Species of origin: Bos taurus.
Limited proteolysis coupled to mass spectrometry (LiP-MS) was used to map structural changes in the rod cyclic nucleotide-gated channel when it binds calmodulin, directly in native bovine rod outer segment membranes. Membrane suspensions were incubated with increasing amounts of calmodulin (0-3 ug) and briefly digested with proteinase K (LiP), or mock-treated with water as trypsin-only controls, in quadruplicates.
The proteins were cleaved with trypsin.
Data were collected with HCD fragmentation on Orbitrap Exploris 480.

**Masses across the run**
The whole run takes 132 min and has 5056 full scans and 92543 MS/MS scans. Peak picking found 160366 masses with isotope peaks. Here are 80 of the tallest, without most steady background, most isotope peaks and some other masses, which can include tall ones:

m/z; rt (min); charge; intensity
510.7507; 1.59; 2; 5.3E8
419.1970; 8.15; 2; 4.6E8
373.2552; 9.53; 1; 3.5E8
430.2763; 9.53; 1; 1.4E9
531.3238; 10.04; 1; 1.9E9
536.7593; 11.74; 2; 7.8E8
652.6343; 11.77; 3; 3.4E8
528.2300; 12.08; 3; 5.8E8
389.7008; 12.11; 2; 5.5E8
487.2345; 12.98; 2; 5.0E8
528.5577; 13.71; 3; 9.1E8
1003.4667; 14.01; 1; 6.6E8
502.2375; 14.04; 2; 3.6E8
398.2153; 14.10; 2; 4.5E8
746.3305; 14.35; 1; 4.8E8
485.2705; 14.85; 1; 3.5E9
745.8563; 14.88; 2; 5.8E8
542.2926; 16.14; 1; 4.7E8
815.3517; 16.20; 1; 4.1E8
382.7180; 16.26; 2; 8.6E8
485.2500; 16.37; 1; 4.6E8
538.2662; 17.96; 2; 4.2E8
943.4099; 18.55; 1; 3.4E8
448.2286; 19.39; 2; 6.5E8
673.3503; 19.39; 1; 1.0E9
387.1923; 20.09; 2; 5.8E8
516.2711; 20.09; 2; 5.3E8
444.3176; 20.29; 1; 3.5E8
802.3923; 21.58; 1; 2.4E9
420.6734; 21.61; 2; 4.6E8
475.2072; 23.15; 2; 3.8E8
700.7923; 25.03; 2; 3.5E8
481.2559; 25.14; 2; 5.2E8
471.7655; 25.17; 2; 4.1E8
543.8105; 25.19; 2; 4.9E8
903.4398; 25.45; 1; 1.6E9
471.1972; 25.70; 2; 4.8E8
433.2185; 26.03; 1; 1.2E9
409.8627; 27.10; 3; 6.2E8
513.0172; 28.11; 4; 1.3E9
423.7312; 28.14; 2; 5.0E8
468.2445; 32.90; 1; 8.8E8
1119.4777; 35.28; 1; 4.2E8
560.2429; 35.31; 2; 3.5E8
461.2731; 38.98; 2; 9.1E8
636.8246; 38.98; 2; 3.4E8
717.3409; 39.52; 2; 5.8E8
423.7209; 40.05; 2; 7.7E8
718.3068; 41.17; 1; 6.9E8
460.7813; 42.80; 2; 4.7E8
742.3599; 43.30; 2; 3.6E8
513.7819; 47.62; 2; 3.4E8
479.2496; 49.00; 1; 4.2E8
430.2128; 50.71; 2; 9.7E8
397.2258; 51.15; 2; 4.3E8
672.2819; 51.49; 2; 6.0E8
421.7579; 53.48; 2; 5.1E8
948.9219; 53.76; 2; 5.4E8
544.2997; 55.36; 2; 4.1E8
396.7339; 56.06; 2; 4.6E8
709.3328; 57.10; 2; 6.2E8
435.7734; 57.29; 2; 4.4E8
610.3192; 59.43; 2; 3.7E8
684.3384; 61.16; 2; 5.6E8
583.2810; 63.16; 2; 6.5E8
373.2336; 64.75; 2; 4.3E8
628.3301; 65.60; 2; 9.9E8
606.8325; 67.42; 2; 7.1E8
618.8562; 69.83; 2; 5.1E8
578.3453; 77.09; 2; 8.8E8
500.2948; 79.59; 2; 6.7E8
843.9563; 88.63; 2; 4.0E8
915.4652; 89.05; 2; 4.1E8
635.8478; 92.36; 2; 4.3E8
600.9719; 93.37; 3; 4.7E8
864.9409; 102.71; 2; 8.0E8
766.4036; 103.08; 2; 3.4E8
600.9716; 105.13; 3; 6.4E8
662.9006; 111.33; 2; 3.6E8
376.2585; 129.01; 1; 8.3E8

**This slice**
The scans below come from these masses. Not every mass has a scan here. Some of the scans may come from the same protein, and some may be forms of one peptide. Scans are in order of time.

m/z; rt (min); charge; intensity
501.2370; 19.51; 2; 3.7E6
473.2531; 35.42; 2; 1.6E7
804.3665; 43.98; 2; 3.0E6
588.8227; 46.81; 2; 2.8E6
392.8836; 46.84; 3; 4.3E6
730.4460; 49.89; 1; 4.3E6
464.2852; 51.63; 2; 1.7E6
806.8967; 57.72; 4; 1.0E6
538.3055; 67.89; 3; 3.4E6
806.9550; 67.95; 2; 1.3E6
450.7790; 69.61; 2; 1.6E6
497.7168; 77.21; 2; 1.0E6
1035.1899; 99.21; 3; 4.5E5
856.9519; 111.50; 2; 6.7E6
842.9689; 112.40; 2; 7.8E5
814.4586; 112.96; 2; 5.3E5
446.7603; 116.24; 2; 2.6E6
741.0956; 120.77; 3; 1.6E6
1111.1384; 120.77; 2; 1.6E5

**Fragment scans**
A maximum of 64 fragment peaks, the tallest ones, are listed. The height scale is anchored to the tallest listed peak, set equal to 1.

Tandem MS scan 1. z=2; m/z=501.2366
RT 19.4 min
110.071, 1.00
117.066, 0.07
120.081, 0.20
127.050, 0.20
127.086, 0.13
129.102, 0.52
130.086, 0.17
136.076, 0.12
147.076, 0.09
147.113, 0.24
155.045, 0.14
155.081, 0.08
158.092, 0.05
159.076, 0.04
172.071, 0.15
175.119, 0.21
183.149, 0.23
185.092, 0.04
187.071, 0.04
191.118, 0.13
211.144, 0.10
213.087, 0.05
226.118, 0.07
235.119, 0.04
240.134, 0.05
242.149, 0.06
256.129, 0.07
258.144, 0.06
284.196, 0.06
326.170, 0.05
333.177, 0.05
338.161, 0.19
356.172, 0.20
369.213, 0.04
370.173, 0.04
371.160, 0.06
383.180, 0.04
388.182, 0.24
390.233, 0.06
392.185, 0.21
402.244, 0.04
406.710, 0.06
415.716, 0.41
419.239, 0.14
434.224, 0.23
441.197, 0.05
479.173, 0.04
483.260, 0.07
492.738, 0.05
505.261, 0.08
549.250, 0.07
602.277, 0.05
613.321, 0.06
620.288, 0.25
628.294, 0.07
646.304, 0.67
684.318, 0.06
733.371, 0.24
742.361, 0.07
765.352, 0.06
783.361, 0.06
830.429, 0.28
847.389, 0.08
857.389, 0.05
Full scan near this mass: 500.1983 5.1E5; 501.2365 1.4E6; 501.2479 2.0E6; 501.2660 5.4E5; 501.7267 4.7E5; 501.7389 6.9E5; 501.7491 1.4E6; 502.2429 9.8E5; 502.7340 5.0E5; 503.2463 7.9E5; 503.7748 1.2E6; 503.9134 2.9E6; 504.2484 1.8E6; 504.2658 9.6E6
Top candidate: AFHPDTGEK
Reliability: 0.99
Alternatives: none in contention
Annotated peaks:
imm(H) 110.07
imm(F) 120.08
y1-H2O 129.10
y1-NH3 130.09
y1 147.11
internal-TG 159.08
internal-PD-CO 185.09
internal-GE 187.07
a2 191.12
internal-PD 213.09
internal-HP 235.12
y2-H2O 258.14
y3 333.18
b3-H2O 338.16
b3 356.17
y7-H2O^2 383.18
y7^2 392.19
y4 434.22
y5 549.25
y6-H2O 628.29
y6 646.30
y7-H2O 765.35
y7 783.36

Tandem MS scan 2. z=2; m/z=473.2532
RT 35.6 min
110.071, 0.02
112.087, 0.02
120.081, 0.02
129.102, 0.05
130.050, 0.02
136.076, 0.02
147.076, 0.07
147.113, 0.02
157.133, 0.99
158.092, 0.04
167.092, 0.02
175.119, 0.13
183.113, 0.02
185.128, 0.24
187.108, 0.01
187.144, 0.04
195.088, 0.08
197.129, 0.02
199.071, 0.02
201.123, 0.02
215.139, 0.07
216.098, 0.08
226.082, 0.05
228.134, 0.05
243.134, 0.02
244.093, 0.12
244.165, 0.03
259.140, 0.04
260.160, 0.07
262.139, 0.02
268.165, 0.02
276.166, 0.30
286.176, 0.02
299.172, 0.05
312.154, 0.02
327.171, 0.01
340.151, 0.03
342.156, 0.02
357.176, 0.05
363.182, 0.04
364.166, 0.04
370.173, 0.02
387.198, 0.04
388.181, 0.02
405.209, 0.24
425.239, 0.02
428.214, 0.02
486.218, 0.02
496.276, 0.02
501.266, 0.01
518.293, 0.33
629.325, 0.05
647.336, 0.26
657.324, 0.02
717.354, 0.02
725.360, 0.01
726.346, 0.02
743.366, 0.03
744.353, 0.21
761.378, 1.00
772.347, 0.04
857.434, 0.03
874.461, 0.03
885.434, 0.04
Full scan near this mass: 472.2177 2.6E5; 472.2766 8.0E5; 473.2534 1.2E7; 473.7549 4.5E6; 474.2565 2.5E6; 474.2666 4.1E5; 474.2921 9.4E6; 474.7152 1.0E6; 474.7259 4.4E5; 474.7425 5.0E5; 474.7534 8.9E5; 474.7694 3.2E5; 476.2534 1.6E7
Top candidate: AITNIEER
Reliability: 0.95
Alternatives: none in contention
Annotated peaks:
imm(R-NH3) 112.09
a2 157.13
y1-NH3 158.09
y1 175.12
b2 185.13
internal-IT-CO 187.14
internal-IT-H2O 197.13
internal-IT 215.14
internal-TN 216.10
internal-NI 228.13
internal-IE 243.13
b3-H2O 268.17
b3 286.18
internal-NIE 357.18
internal-NIEE 486.22
b5-NH3 496.28
y6-H2O 743.37
y6-NH3 744.35
y6 761.38
y7-NH3 857.43
y7 874.46

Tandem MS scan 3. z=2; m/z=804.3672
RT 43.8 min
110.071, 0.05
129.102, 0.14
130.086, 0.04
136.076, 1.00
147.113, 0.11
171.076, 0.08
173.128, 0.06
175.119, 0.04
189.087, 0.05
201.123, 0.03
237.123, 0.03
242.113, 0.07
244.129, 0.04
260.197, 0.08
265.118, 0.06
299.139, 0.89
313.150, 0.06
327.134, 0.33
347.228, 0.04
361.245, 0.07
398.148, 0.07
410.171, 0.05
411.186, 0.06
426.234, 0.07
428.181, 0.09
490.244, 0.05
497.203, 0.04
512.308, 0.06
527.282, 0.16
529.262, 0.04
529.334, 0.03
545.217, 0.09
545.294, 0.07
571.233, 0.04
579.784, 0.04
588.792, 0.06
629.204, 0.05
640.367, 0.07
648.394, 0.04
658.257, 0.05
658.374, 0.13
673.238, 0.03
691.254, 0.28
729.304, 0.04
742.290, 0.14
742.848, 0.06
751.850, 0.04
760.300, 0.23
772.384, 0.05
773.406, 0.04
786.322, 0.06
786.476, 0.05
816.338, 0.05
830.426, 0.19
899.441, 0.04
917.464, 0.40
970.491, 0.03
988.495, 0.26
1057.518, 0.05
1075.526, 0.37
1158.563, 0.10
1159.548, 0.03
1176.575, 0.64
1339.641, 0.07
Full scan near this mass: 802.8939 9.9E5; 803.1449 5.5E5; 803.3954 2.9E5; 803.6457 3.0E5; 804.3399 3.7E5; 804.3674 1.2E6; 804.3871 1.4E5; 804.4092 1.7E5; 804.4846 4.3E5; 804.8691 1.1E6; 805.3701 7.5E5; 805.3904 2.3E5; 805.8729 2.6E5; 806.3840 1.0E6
Top candidate: no confident match

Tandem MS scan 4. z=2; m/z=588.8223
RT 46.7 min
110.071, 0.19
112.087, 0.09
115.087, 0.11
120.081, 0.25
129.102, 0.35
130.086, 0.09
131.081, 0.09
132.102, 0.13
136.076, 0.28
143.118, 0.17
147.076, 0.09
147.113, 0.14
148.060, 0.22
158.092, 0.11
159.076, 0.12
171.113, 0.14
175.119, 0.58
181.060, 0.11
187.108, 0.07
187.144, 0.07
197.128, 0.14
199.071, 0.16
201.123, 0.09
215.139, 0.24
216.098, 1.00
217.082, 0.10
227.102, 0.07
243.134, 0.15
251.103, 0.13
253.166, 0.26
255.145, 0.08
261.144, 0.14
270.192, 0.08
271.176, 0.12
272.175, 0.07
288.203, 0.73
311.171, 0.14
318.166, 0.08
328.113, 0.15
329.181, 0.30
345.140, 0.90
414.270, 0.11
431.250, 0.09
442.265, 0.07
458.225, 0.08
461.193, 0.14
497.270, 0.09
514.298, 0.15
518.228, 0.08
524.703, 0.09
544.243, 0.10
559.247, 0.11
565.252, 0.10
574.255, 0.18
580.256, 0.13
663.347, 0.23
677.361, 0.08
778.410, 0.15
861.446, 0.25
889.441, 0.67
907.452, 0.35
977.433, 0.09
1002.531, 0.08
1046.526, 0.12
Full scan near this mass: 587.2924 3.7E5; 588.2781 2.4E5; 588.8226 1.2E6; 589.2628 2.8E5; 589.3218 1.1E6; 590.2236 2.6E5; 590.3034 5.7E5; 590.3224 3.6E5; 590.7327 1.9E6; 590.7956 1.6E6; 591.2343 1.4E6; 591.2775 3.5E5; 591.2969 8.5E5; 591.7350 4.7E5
Top candidate: IRETYPELR
Reliability: 0.99
Alternatives: none in contention
Annotated peaks:
imm(R-NH3) 112.09
imm(Y) 136.08
y1-NH3 158.09
y1 175.12
b2-NH3 253.17
b2 270.19
y2-NH3 271.18
y2 288.20
y4-NH3 497.27
y4 514.30
b5 663.35
y5 677.36
y6 778.41
a7 861.45
b7 889.44
y7 907.45
b8 1002.53
y8-NH3 1046.53

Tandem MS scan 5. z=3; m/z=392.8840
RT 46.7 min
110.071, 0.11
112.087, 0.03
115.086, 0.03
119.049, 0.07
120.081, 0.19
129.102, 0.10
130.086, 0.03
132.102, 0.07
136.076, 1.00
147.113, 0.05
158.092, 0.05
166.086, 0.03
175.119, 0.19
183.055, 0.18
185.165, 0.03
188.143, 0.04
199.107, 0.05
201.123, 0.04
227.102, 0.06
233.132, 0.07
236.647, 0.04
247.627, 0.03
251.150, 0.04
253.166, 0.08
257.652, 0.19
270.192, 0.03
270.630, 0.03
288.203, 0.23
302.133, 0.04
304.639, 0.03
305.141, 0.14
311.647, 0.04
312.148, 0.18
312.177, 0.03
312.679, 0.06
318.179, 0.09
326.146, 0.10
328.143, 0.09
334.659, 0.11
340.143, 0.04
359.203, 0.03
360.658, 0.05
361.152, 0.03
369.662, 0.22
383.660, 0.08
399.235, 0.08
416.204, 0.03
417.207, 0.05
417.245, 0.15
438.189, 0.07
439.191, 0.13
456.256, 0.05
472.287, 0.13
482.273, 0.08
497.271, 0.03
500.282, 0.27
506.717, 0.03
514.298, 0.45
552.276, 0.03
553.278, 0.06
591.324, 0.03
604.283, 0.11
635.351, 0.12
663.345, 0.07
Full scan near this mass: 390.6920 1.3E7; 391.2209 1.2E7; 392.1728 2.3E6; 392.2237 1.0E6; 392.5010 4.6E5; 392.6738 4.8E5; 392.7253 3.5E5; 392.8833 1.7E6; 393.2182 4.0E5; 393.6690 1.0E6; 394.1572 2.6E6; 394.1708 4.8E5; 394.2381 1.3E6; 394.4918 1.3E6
Same neutral mass as scan 4, in a different charge state and at about the same time. Recurring here: scan 4's b2, b5, y1, y2 and y4.
Top candidate: IRETYPELR
Reliability: 0.99
Alternatives: none in contention
Annotated peaks:
imm(R-NH3) 112.09
imm(Y) 136.08
y1-NH3 158.09
y1 175.12
internal-PE-CO 199.11
internal-PE 227.10
b2-NH3 253.17
y4^2 257.65
b2 270.19
y2 288.20
b3 399.24
y3 417.25
a4 472.29
b4-H2O 482.27
y4-NH3 497.27
b4 500.28
y4 514.30
a5 635.35
b5 663.35

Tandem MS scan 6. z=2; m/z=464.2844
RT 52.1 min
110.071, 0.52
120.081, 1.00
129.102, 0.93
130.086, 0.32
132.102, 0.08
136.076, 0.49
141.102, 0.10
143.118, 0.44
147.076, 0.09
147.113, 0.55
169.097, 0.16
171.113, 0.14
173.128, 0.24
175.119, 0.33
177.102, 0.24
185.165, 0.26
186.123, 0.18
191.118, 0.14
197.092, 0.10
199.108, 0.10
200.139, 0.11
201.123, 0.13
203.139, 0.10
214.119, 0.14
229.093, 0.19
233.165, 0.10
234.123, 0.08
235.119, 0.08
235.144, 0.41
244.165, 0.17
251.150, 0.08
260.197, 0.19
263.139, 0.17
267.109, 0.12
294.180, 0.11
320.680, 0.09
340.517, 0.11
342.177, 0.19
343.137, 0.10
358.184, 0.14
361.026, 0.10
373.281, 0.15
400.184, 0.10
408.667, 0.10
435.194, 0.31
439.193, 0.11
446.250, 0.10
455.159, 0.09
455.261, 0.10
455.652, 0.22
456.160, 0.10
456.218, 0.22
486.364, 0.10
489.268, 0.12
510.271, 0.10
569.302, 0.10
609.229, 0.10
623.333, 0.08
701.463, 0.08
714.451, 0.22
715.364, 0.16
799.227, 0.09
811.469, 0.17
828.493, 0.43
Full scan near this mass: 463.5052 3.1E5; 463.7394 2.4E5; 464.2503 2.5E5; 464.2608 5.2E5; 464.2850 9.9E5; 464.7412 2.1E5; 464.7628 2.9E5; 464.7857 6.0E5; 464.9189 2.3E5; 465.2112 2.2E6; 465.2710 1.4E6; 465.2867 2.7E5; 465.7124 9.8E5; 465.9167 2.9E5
Top candidate: VNNNLLIK
Reliability: 0.99
Alternatives: none in contention
Annotated peaks:
y1-H2O 129.10
y1-NH3 130.09
y1 147.11
a2 186.12
b2-NH3 197.09
b2 214.12
y2 260.20
internal-NNL 342.18
internal-NNN 343.14
y3 373.28
internal-NNLL 455.26
internal-NNNL 456.22
y4 486.36
y6 714.45
y7-NH3 811.47
y7 828.49

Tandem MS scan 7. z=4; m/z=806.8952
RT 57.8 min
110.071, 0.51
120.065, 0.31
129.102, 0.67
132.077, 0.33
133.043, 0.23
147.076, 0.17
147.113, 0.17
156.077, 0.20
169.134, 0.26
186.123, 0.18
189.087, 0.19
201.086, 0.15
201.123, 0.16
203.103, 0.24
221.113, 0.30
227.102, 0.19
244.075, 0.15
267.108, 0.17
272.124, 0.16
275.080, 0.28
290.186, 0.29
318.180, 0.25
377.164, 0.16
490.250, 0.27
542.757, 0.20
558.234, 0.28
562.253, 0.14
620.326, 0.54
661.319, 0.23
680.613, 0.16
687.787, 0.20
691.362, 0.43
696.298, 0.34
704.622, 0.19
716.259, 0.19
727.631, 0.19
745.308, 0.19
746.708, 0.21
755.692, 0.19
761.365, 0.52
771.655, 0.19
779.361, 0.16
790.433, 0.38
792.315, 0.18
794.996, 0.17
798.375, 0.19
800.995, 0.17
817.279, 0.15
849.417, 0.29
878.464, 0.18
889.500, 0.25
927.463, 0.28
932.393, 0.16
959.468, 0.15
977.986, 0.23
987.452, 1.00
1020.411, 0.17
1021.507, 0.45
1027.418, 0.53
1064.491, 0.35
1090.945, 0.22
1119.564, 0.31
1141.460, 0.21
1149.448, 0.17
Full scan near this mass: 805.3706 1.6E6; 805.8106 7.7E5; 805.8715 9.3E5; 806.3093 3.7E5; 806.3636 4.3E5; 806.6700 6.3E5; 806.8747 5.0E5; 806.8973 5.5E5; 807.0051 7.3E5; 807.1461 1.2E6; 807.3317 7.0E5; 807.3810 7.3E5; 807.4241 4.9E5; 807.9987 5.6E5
Top candidate: YRPENTPEPVSTGVGHYGGEHAVVAPTSSTK
Reliability: 0.90
Alternatives: none in contention
Annotated peaks:
imm(H) 110.07
y1-H2O 129.10
y1 147.11
internal-ST 189.09
y4-NH3^2 203.10
internal-PE 227.10
internal-EH 267.11
b9^2 542.76
y6 620.33
y7 691.36
y23^3 746.71
b6 761.37
b22^3 779.36
y8 790.43
y17^2 849.42
y9 889.50
y19^2 927.46
y20^2 977.99
b8 987.45
y21^2 1021.51
b20^2 1064.49
y23^2 1119.56

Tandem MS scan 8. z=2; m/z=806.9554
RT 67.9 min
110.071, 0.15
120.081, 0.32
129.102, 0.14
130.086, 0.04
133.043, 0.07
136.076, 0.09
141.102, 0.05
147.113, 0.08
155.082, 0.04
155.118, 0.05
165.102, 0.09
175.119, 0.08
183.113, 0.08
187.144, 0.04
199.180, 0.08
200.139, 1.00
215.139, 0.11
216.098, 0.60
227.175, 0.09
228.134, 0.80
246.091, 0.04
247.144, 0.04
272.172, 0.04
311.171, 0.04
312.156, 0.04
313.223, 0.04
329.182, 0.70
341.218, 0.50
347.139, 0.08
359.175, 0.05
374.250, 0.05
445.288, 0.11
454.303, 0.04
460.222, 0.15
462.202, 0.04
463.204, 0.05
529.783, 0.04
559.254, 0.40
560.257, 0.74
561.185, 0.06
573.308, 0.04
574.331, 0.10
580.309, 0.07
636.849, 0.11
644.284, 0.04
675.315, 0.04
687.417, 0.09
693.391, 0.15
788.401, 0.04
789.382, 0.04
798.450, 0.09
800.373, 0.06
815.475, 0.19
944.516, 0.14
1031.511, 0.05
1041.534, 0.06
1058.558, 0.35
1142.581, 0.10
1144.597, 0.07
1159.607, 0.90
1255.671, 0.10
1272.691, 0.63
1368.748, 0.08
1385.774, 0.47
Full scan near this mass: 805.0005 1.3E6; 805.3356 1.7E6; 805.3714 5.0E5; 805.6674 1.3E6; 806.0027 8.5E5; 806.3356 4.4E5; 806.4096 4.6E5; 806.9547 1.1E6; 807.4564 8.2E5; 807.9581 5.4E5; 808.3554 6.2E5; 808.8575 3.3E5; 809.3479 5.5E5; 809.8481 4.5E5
Top candidate: NILLTNEQLEAARK
Reliability: 0.99
Alternatives: none in contention
Annotated peaks:
y1-H2O 129.10
y1-NH3 130.09
y1 147.11
internal-LT-CO 187.14
internal-IL-CO 199.18
a2 200.14
internal-LT 215.14
internal-TN 216.10
internal-IL 227.18
b2 228.13
internal-LTN-H2O 311.17
a3 313.22
internal-LTN 329.18
b3 341.22
y3 374.25
y4 445.29
b4 454.30
y9^2 529.78
y5 574.33
y10^2 580.31
y11^2 636.85
y6 687.42
y12^2 693.39
y7 815.48
y8 944.52
y9-NH3 1041.53
y9 1058.56
y10-NH3 1142.58
y10 1159.61
y11-NH3 1255.67
y11 1272.69
y12-NH3 1368.75
y12 1385.77

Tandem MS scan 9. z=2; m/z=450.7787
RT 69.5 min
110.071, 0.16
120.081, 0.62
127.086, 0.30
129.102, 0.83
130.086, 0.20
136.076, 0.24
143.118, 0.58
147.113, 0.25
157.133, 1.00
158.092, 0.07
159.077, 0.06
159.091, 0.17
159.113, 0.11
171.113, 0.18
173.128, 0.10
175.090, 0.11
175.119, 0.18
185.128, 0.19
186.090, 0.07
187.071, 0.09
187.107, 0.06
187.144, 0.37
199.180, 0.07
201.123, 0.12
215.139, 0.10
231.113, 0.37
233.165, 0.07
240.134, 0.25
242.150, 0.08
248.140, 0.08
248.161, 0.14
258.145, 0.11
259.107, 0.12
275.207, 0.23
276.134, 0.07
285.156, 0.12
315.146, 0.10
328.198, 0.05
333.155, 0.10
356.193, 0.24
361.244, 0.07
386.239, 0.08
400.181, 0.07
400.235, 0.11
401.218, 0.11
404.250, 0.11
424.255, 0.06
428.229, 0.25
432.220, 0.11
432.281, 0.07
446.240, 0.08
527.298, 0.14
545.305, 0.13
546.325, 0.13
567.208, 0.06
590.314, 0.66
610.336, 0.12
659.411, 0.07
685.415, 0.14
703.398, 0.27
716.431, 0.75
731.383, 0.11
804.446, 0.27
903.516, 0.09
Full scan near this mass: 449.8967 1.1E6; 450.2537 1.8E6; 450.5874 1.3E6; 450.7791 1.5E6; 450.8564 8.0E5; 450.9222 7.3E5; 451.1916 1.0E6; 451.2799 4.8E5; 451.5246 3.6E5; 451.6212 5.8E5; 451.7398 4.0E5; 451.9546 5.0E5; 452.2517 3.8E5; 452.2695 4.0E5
Top candidate: ALGLNALTK
Reliability: 0.99
Alternatives: none in contention
Annotated peaks:
y1-H2O 129.10
y1-NH3 130.09
y1 147.11
a2 157.13
b2 185.13
b3 242.15
y2 248.16
internal-GLN 285.16
internal-GLNA 356.19
y3 361.24
y4 432.28
y5 546.33
y6 659.41
y7 716.43

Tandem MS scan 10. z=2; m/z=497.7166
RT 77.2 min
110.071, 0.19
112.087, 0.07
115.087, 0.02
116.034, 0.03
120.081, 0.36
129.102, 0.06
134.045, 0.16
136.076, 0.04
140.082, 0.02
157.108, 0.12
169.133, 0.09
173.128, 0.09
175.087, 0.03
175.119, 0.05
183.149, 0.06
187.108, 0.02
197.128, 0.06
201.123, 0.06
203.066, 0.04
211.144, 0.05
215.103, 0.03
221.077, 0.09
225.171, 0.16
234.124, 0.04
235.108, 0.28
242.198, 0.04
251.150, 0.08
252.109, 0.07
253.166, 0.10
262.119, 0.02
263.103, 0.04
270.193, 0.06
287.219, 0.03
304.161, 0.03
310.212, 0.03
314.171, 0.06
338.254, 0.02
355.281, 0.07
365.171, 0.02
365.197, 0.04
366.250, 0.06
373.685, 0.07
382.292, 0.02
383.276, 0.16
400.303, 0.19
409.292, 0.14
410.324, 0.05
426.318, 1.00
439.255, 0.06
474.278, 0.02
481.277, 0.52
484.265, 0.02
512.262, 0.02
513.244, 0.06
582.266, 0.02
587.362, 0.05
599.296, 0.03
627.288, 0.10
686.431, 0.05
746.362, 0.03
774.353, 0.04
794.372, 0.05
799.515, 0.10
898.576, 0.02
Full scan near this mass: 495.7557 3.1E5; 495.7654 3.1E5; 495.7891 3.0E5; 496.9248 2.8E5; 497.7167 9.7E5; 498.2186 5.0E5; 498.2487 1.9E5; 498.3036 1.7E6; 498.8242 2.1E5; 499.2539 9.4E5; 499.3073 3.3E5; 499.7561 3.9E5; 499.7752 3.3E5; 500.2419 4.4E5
Top candidate: DFLHNFSD
Reliability: 0.95
Alternatives: none in contention
Annotated peaks:
imm(H) 110.07
y1-H2O 116.03
imm(F) 120.08
y1 134.05
y2-H2O 203.07
y2 221.08
a2 235.11
b2 263.10
internal-FLHN 512.26
b4 513.24
a5 599.30
b5 627.29
a6 746.36
b6 774.35

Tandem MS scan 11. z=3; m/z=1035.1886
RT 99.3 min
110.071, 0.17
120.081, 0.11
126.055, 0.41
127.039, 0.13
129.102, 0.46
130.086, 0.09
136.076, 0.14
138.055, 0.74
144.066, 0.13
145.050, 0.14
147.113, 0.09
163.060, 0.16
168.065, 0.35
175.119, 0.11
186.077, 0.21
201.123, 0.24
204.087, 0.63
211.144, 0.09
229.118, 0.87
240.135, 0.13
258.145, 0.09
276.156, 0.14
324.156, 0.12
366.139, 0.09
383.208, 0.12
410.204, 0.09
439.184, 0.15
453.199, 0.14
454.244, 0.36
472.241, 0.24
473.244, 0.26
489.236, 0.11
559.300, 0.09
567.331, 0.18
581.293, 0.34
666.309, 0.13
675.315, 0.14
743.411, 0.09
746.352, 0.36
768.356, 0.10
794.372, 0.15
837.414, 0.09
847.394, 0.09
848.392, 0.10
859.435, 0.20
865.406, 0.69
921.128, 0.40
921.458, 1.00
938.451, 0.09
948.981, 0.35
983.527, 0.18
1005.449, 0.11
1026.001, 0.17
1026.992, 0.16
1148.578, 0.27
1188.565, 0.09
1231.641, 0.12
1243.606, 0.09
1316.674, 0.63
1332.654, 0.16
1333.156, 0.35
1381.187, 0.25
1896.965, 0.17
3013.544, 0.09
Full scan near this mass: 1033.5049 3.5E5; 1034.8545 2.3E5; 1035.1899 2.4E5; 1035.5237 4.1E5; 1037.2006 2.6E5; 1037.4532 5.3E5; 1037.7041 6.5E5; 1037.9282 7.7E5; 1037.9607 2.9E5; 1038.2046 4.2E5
Top candidate: VELPPEDQVQAPPEEKPAPLATEVFDEK with an M+1 precursor
Reliability: 0.90
Alternatives: none in contention
Annotated peaks:
imm(F) 120.08
y1-H2O 129.10
y1-NH3 130.09
y1 147.11
a2 201.12
b2 229.12
y2-H2O 258.15
y2 276.16
internal-PPE 324.16
internal-PPED 439.18
internal-PPEE 453.20
internal-PPEEK 581.29
internal-PPEDQV 666.31
y25^3 921.13
y25^3+i 921.46
y8 938.45
y17^2 948.98
y10 1148.58
y12 1316.67
y24^2 1332.65
y24^2+i 1333.16
y25^2 1381.19
y17 1896.97

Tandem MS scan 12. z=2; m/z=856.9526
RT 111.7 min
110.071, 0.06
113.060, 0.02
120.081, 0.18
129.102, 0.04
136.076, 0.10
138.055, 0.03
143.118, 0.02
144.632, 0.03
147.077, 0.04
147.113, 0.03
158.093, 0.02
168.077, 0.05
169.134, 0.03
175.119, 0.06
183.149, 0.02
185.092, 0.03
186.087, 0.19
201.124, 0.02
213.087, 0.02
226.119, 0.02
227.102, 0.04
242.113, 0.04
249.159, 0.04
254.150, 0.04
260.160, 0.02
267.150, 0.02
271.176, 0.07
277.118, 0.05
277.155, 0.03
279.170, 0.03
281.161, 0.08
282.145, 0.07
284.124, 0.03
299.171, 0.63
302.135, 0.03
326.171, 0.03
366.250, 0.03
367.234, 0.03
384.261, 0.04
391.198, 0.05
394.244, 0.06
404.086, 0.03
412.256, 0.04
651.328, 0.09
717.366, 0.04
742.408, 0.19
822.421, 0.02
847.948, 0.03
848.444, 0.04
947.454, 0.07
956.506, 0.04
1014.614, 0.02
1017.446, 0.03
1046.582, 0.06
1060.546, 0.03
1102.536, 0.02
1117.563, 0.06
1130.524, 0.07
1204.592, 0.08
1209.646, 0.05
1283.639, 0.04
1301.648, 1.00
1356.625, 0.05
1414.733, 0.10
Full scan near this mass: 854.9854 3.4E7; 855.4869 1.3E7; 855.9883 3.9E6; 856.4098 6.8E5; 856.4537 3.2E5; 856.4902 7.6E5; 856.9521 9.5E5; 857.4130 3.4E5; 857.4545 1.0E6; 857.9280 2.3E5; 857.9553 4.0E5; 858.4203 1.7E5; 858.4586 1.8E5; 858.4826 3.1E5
Top candidate: QGIIPSGLTENELWR
Reliability: 0.99
Alternatives: none in contention
Annotated peaks:
a2 158.09
b2-H2O 168.08
y1 175.12
internal-PS 185.09
b2 186.09
internal-PSG 242.11
a3 271.18
b3-H2O 281.16
b3-NH3 282.15
b3 299.17
a4 384.26
b4-H2O 394.24
b4 412.26
y11^2 651.33
y5 717.37
p-H2O^2 847.95
p-NH3^2 848.44
y7 947.45
y8 1060.55
y9 1117.56
y10 1204.59
y11-H2O 1283.64
y11 1301.65
y12 1414.73

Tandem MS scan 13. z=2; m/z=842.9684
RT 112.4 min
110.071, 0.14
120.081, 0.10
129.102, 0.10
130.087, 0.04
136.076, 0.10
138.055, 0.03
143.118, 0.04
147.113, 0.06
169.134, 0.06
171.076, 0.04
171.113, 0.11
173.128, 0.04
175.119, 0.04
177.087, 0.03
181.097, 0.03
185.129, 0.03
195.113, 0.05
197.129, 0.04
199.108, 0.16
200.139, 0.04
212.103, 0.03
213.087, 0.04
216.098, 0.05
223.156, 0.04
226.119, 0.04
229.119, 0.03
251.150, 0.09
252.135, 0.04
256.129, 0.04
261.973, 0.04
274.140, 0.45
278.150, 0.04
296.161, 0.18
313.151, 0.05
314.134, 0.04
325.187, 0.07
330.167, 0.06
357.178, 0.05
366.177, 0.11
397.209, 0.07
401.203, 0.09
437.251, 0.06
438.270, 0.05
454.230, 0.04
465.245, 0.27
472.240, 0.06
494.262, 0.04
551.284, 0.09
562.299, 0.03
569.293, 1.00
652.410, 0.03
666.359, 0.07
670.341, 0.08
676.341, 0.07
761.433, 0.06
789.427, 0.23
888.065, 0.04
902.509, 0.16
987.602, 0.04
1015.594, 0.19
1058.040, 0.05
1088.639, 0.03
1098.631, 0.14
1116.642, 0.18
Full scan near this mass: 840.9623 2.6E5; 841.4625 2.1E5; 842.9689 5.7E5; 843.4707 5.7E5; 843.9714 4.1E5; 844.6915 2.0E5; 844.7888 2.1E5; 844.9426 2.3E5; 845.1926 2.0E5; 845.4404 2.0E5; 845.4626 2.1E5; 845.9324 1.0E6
Top candidate: HLDVPNIIITPPTPTG
Reliability: 0.99
Alternatives: none in contention
Annotated peaks:
imm(H) 110.07
internal-VP-CO 169.13
internal-TP-CO 171.11
y2 177.09
internal-TP-H2O 181.10
internal-PP 195.11
internal-VP 197.13
internal-TP 199.11
internal-PN 212.10
a2 223.16
internal-LD 229.12
b2 251.15
y3-H2O 256.13
y3 274.14
internal-TPP-H2O 278.15
internal-TPP 296.16
internal-PNI 325.19
y4-H2O 357.18
b3 366.18
internal-TPPT 397.21
a4 437.25
internal-PNII 438.27
y5-H2O 454.23
b4 465.25
y5 472.24
internal-PPTPT 494.26
y6-H2O 551.28
b5 562.30
y6 569.29
y7 670.34
b6 676.34
a7 761.43
b7 789.43
b8 902.51
a9 987.60
b9 1015.59
b10-H2O 1098.63
b10 1116.64

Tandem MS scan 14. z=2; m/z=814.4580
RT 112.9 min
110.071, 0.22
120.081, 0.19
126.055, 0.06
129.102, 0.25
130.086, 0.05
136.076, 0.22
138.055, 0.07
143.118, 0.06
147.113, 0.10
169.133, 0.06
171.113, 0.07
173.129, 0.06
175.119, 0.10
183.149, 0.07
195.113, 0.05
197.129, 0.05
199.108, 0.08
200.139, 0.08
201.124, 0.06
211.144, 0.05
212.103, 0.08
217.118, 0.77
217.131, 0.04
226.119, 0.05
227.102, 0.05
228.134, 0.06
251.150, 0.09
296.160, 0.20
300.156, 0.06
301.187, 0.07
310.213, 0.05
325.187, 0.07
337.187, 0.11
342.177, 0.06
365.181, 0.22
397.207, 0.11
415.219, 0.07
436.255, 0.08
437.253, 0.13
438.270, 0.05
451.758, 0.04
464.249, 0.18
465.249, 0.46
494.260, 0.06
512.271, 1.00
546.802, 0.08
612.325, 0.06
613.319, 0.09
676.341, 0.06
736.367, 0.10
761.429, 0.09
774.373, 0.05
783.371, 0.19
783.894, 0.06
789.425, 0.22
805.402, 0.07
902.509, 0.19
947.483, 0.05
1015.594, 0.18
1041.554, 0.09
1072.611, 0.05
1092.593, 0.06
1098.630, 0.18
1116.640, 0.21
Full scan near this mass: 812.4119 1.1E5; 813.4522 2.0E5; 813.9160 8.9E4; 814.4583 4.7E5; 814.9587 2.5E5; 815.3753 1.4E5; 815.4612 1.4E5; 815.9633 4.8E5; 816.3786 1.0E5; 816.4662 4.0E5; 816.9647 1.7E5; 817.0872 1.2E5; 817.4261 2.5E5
Compared with scan 13, the neutral mass is about 57.02 Da lighter. Recurring here: that scan's b2, b4, b6, b7, b8, b9 and b10. Moved by the same mass: scan 13's y3 to 217.12 (y2 here), y5 to 415.22 (y4 here), y6 to 512.27 (y5 here), y7 to 613.32 (y6 here).
Top candidate: HLDVPNIIITPPTPT
Reliability: 0.99
Alternatives: none in contention
Annotated peaks:
imm(H) 110.07
internal-VP-CO 169.13
internal-PP 195.11
internal-VP 197.13
y2-H2O 199.11
internal-NI-CO 200.14
internal-PN 212.10
y2 217.12
internal-NI 228.13
b2 251.15
internal-TPP 296.16
y3-H2O 300.16
internal-PNI 325.19
y4-H2O 397.21
y4 415.22
a4 437.25
internal-PNII 438.27
b8^2 451.76
b4 465.25
y5-H2O 494.26
y5 512.27
y6 613.32
b6 676.34
a7 761.43
b7 789.43
b8 902.51
b9 1015.59
b10-H2O 1098.63
b10 1116.64

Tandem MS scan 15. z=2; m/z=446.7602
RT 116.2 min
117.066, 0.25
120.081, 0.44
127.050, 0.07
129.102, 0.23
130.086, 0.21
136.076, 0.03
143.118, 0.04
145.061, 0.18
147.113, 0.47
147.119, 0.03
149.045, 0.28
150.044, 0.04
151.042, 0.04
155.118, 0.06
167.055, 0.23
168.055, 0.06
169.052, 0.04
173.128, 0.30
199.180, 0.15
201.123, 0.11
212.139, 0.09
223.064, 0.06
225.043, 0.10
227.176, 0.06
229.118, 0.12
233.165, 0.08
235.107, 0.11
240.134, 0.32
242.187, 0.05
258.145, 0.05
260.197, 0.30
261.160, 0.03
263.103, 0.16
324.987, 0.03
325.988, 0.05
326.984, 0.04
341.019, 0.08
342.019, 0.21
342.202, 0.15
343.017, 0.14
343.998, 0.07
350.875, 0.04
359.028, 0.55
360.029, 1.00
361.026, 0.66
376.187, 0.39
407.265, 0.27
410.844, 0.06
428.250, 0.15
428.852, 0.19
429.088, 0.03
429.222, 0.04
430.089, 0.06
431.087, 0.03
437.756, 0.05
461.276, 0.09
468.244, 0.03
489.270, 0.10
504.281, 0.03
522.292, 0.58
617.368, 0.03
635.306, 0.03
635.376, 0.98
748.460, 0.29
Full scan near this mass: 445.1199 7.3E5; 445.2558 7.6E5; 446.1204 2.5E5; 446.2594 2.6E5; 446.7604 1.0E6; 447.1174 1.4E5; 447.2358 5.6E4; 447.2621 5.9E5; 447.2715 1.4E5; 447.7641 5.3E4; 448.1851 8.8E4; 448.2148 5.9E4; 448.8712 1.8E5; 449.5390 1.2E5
Top candidate: GSLLDFLK
Reliability: 0.95
Alternatives: none in contention
Annotated peaks:
a2 117.07
imm(F) 120.08
b2-H2O 127.05
y1-H2O 129.10
y1-NH3 130.09
b2 145.06
y1 147.11
internal-SL-CO 173.13
internal-LL-CO 199.18
internal-SL 201.12
internal-LL 227.18
internal-LD 229.12
internal-FL-CO 233.17
internal-DF-CO 235.11
b3-H2O 240.13
y2-H2O 242.19
b3 258.15
y2 260.20
internal-FL 261.16
internal-DF 263.10
internal-LLD 342.20
internal-LDF 376.19
y3 407.27
p-H2O^2 437.76
b5-H2O 468.24
internal-LLDF 489.27
y4-H2O 504.28
y4 522.29
y5-H2O 617.37
y5 635.38
y6 748.46

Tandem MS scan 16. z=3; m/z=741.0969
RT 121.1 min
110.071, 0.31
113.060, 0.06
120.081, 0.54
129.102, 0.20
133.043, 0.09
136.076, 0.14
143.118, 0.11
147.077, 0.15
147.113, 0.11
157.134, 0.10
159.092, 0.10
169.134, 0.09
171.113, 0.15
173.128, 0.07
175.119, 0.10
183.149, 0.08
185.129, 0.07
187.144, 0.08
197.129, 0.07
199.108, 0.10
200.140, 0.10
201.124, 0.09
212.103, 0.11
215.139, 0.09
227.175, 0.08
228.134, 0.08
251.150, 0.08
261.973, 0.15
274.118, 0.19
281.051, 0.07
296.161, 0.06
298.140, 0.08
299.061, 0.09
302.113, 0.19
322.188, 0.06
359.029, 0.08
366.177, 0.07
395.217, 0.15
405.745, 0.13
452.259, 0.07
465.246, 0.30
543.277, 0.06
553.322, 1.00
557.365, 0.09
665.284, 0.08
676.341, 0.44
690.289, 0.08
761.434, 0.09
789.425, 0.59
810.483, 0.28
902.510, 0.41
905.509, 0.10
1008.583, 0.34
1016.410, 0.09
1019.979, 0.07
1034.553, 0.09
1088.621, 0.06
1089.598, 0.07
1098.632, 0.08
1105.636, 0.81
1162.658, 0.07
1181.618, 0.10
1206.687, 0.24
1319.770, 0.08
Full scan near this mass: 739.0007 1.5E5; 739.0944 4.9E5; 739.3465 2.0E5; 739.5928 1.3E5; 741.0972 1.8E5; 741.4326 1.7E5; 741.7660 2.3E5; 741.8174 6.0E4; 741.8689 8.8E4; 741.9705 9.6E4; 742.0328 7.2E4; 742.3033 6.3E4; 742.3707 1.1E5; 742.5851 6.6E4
Against scan 13, the neutral mass is about 536.35 Da heavier. Recurring here: that scan's b2, b3, b4, b6, b7 and b8. Moved by the same mass: that scan's y3 to 810.48 (y8 here), y5 to 1008.58 (y10 here), y6 to 1105.64 (y11 here), y7 to 1206.69 (y12 here).
Top candidate: HLDVPNIIITPPTPTGVALPR
Reliability: 0.99
Alternatives: none in contention
Annotated peaks:
imm(H) 110.07
internal-VA-CO 143.12
internal-AL-CO 157.13
internal-VP-CO 169.13
internal-VA 171.11
y1 175.12
internal-AL 185.13
internal-IT-CO 187.14
internal-VP 197.13
internal-TP 199.11
internal-NI-CO 200.14
internal-PN 212.10
internal-IT 215.14
internal-II 227.18
internal-NI 228.13
b2 251.15
internal-TPP 296.16
b3 366.18
b7^2 395.22
y8^2 405.75
b4 465.25
y11^2 553.32
b6 676.34
a7 761.43
b7 789.43
y8 810.48
b8 902.51
y10 1008.58
b10-H2O 1098.63
y11 1105.64
y12 1206.69
y13 1319.77

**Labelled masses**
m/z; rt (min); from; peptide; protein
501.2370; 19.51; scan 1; AFHPDTGEK; SFXN1 (or a close relative)
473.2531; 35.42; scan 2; AITNIEER; AKAP12
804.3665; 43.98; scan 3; unknown; -
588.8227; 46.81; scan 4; IRETYPELR; SFXN1
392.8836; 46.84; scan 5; IRETYPELR; SFXN1
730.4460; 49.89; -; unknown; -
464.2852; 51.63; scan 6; VNNNLLIK; SMG8
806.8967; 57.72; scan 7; YRPENTPEPVSTGVGHYGGEHAVVAPTSSTK; YES1
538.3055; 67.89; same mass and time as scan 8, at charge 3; NILLTNEQLEAARK; SFXN1
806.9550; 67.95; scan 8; NILLTNEQLEAARK; SFXN1
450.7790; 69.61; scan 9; ALGLNALTK; SFXN1
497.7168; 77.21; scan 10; DFLHNFSD; SMG8
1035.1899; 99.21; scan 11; VELPPEDQVQAPPEEKPAPLATEVFDEK with an M+1 precursor; AKAP12
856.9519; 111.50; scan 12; QGIIPSGLTENELWR; SFXN1
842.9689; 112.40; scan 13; HLDVPNIIITPPTPTG; C18H16orf74
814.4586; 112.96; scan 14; HLDVPNIIITPPTPT; C18H16orf74
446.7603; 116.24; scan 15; GSLLDFLK; YES1
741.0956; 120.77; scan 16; HLDVPNIIITPPTPTGVALPR; C18H16orf74
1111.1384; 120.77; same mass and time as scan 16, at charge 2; HLDVPNIIITPPTPTGVALPR; C18H16orf74

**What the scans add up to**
- Scans 1, 4, 5, 8, 9 and 12: 5 peptides of Sideroflexin-1 (SFXN1, Q5E9M8). These scans cover residues 36-49, 56-70, 78-86, 162-170 and 306-314 of its 322 residues. 1 of the peptides could also come from a close relative.
- Scans 2 and 11: 2 peptides of A-kinase anchoring protein 12 (AKAP12, A0A3Q1MSB2). These scans cover residues 358-385 and 878-885 of its 1740 residues.
- Scans 6 and 10: 2 peptides of SMG8 nonsense mediated mRNA decay factor (SMG8, F1N2J0). These scans cover residues 154-161 and 307-314 of its 314 residues.
- Scans 7 and 15: 2 peptides of Tyrosine-protein kinase (YES1, F6S1J8). These scans cover residues 107-137 and 443-450 of its 632 residues.
- Scans 13, 14 and 16: 3 peptides of Chromosome 16 open reading frame 74 (C18H16orf74, A0AAA9TXH9). These scans cover residues 31-51 of its 75 residues.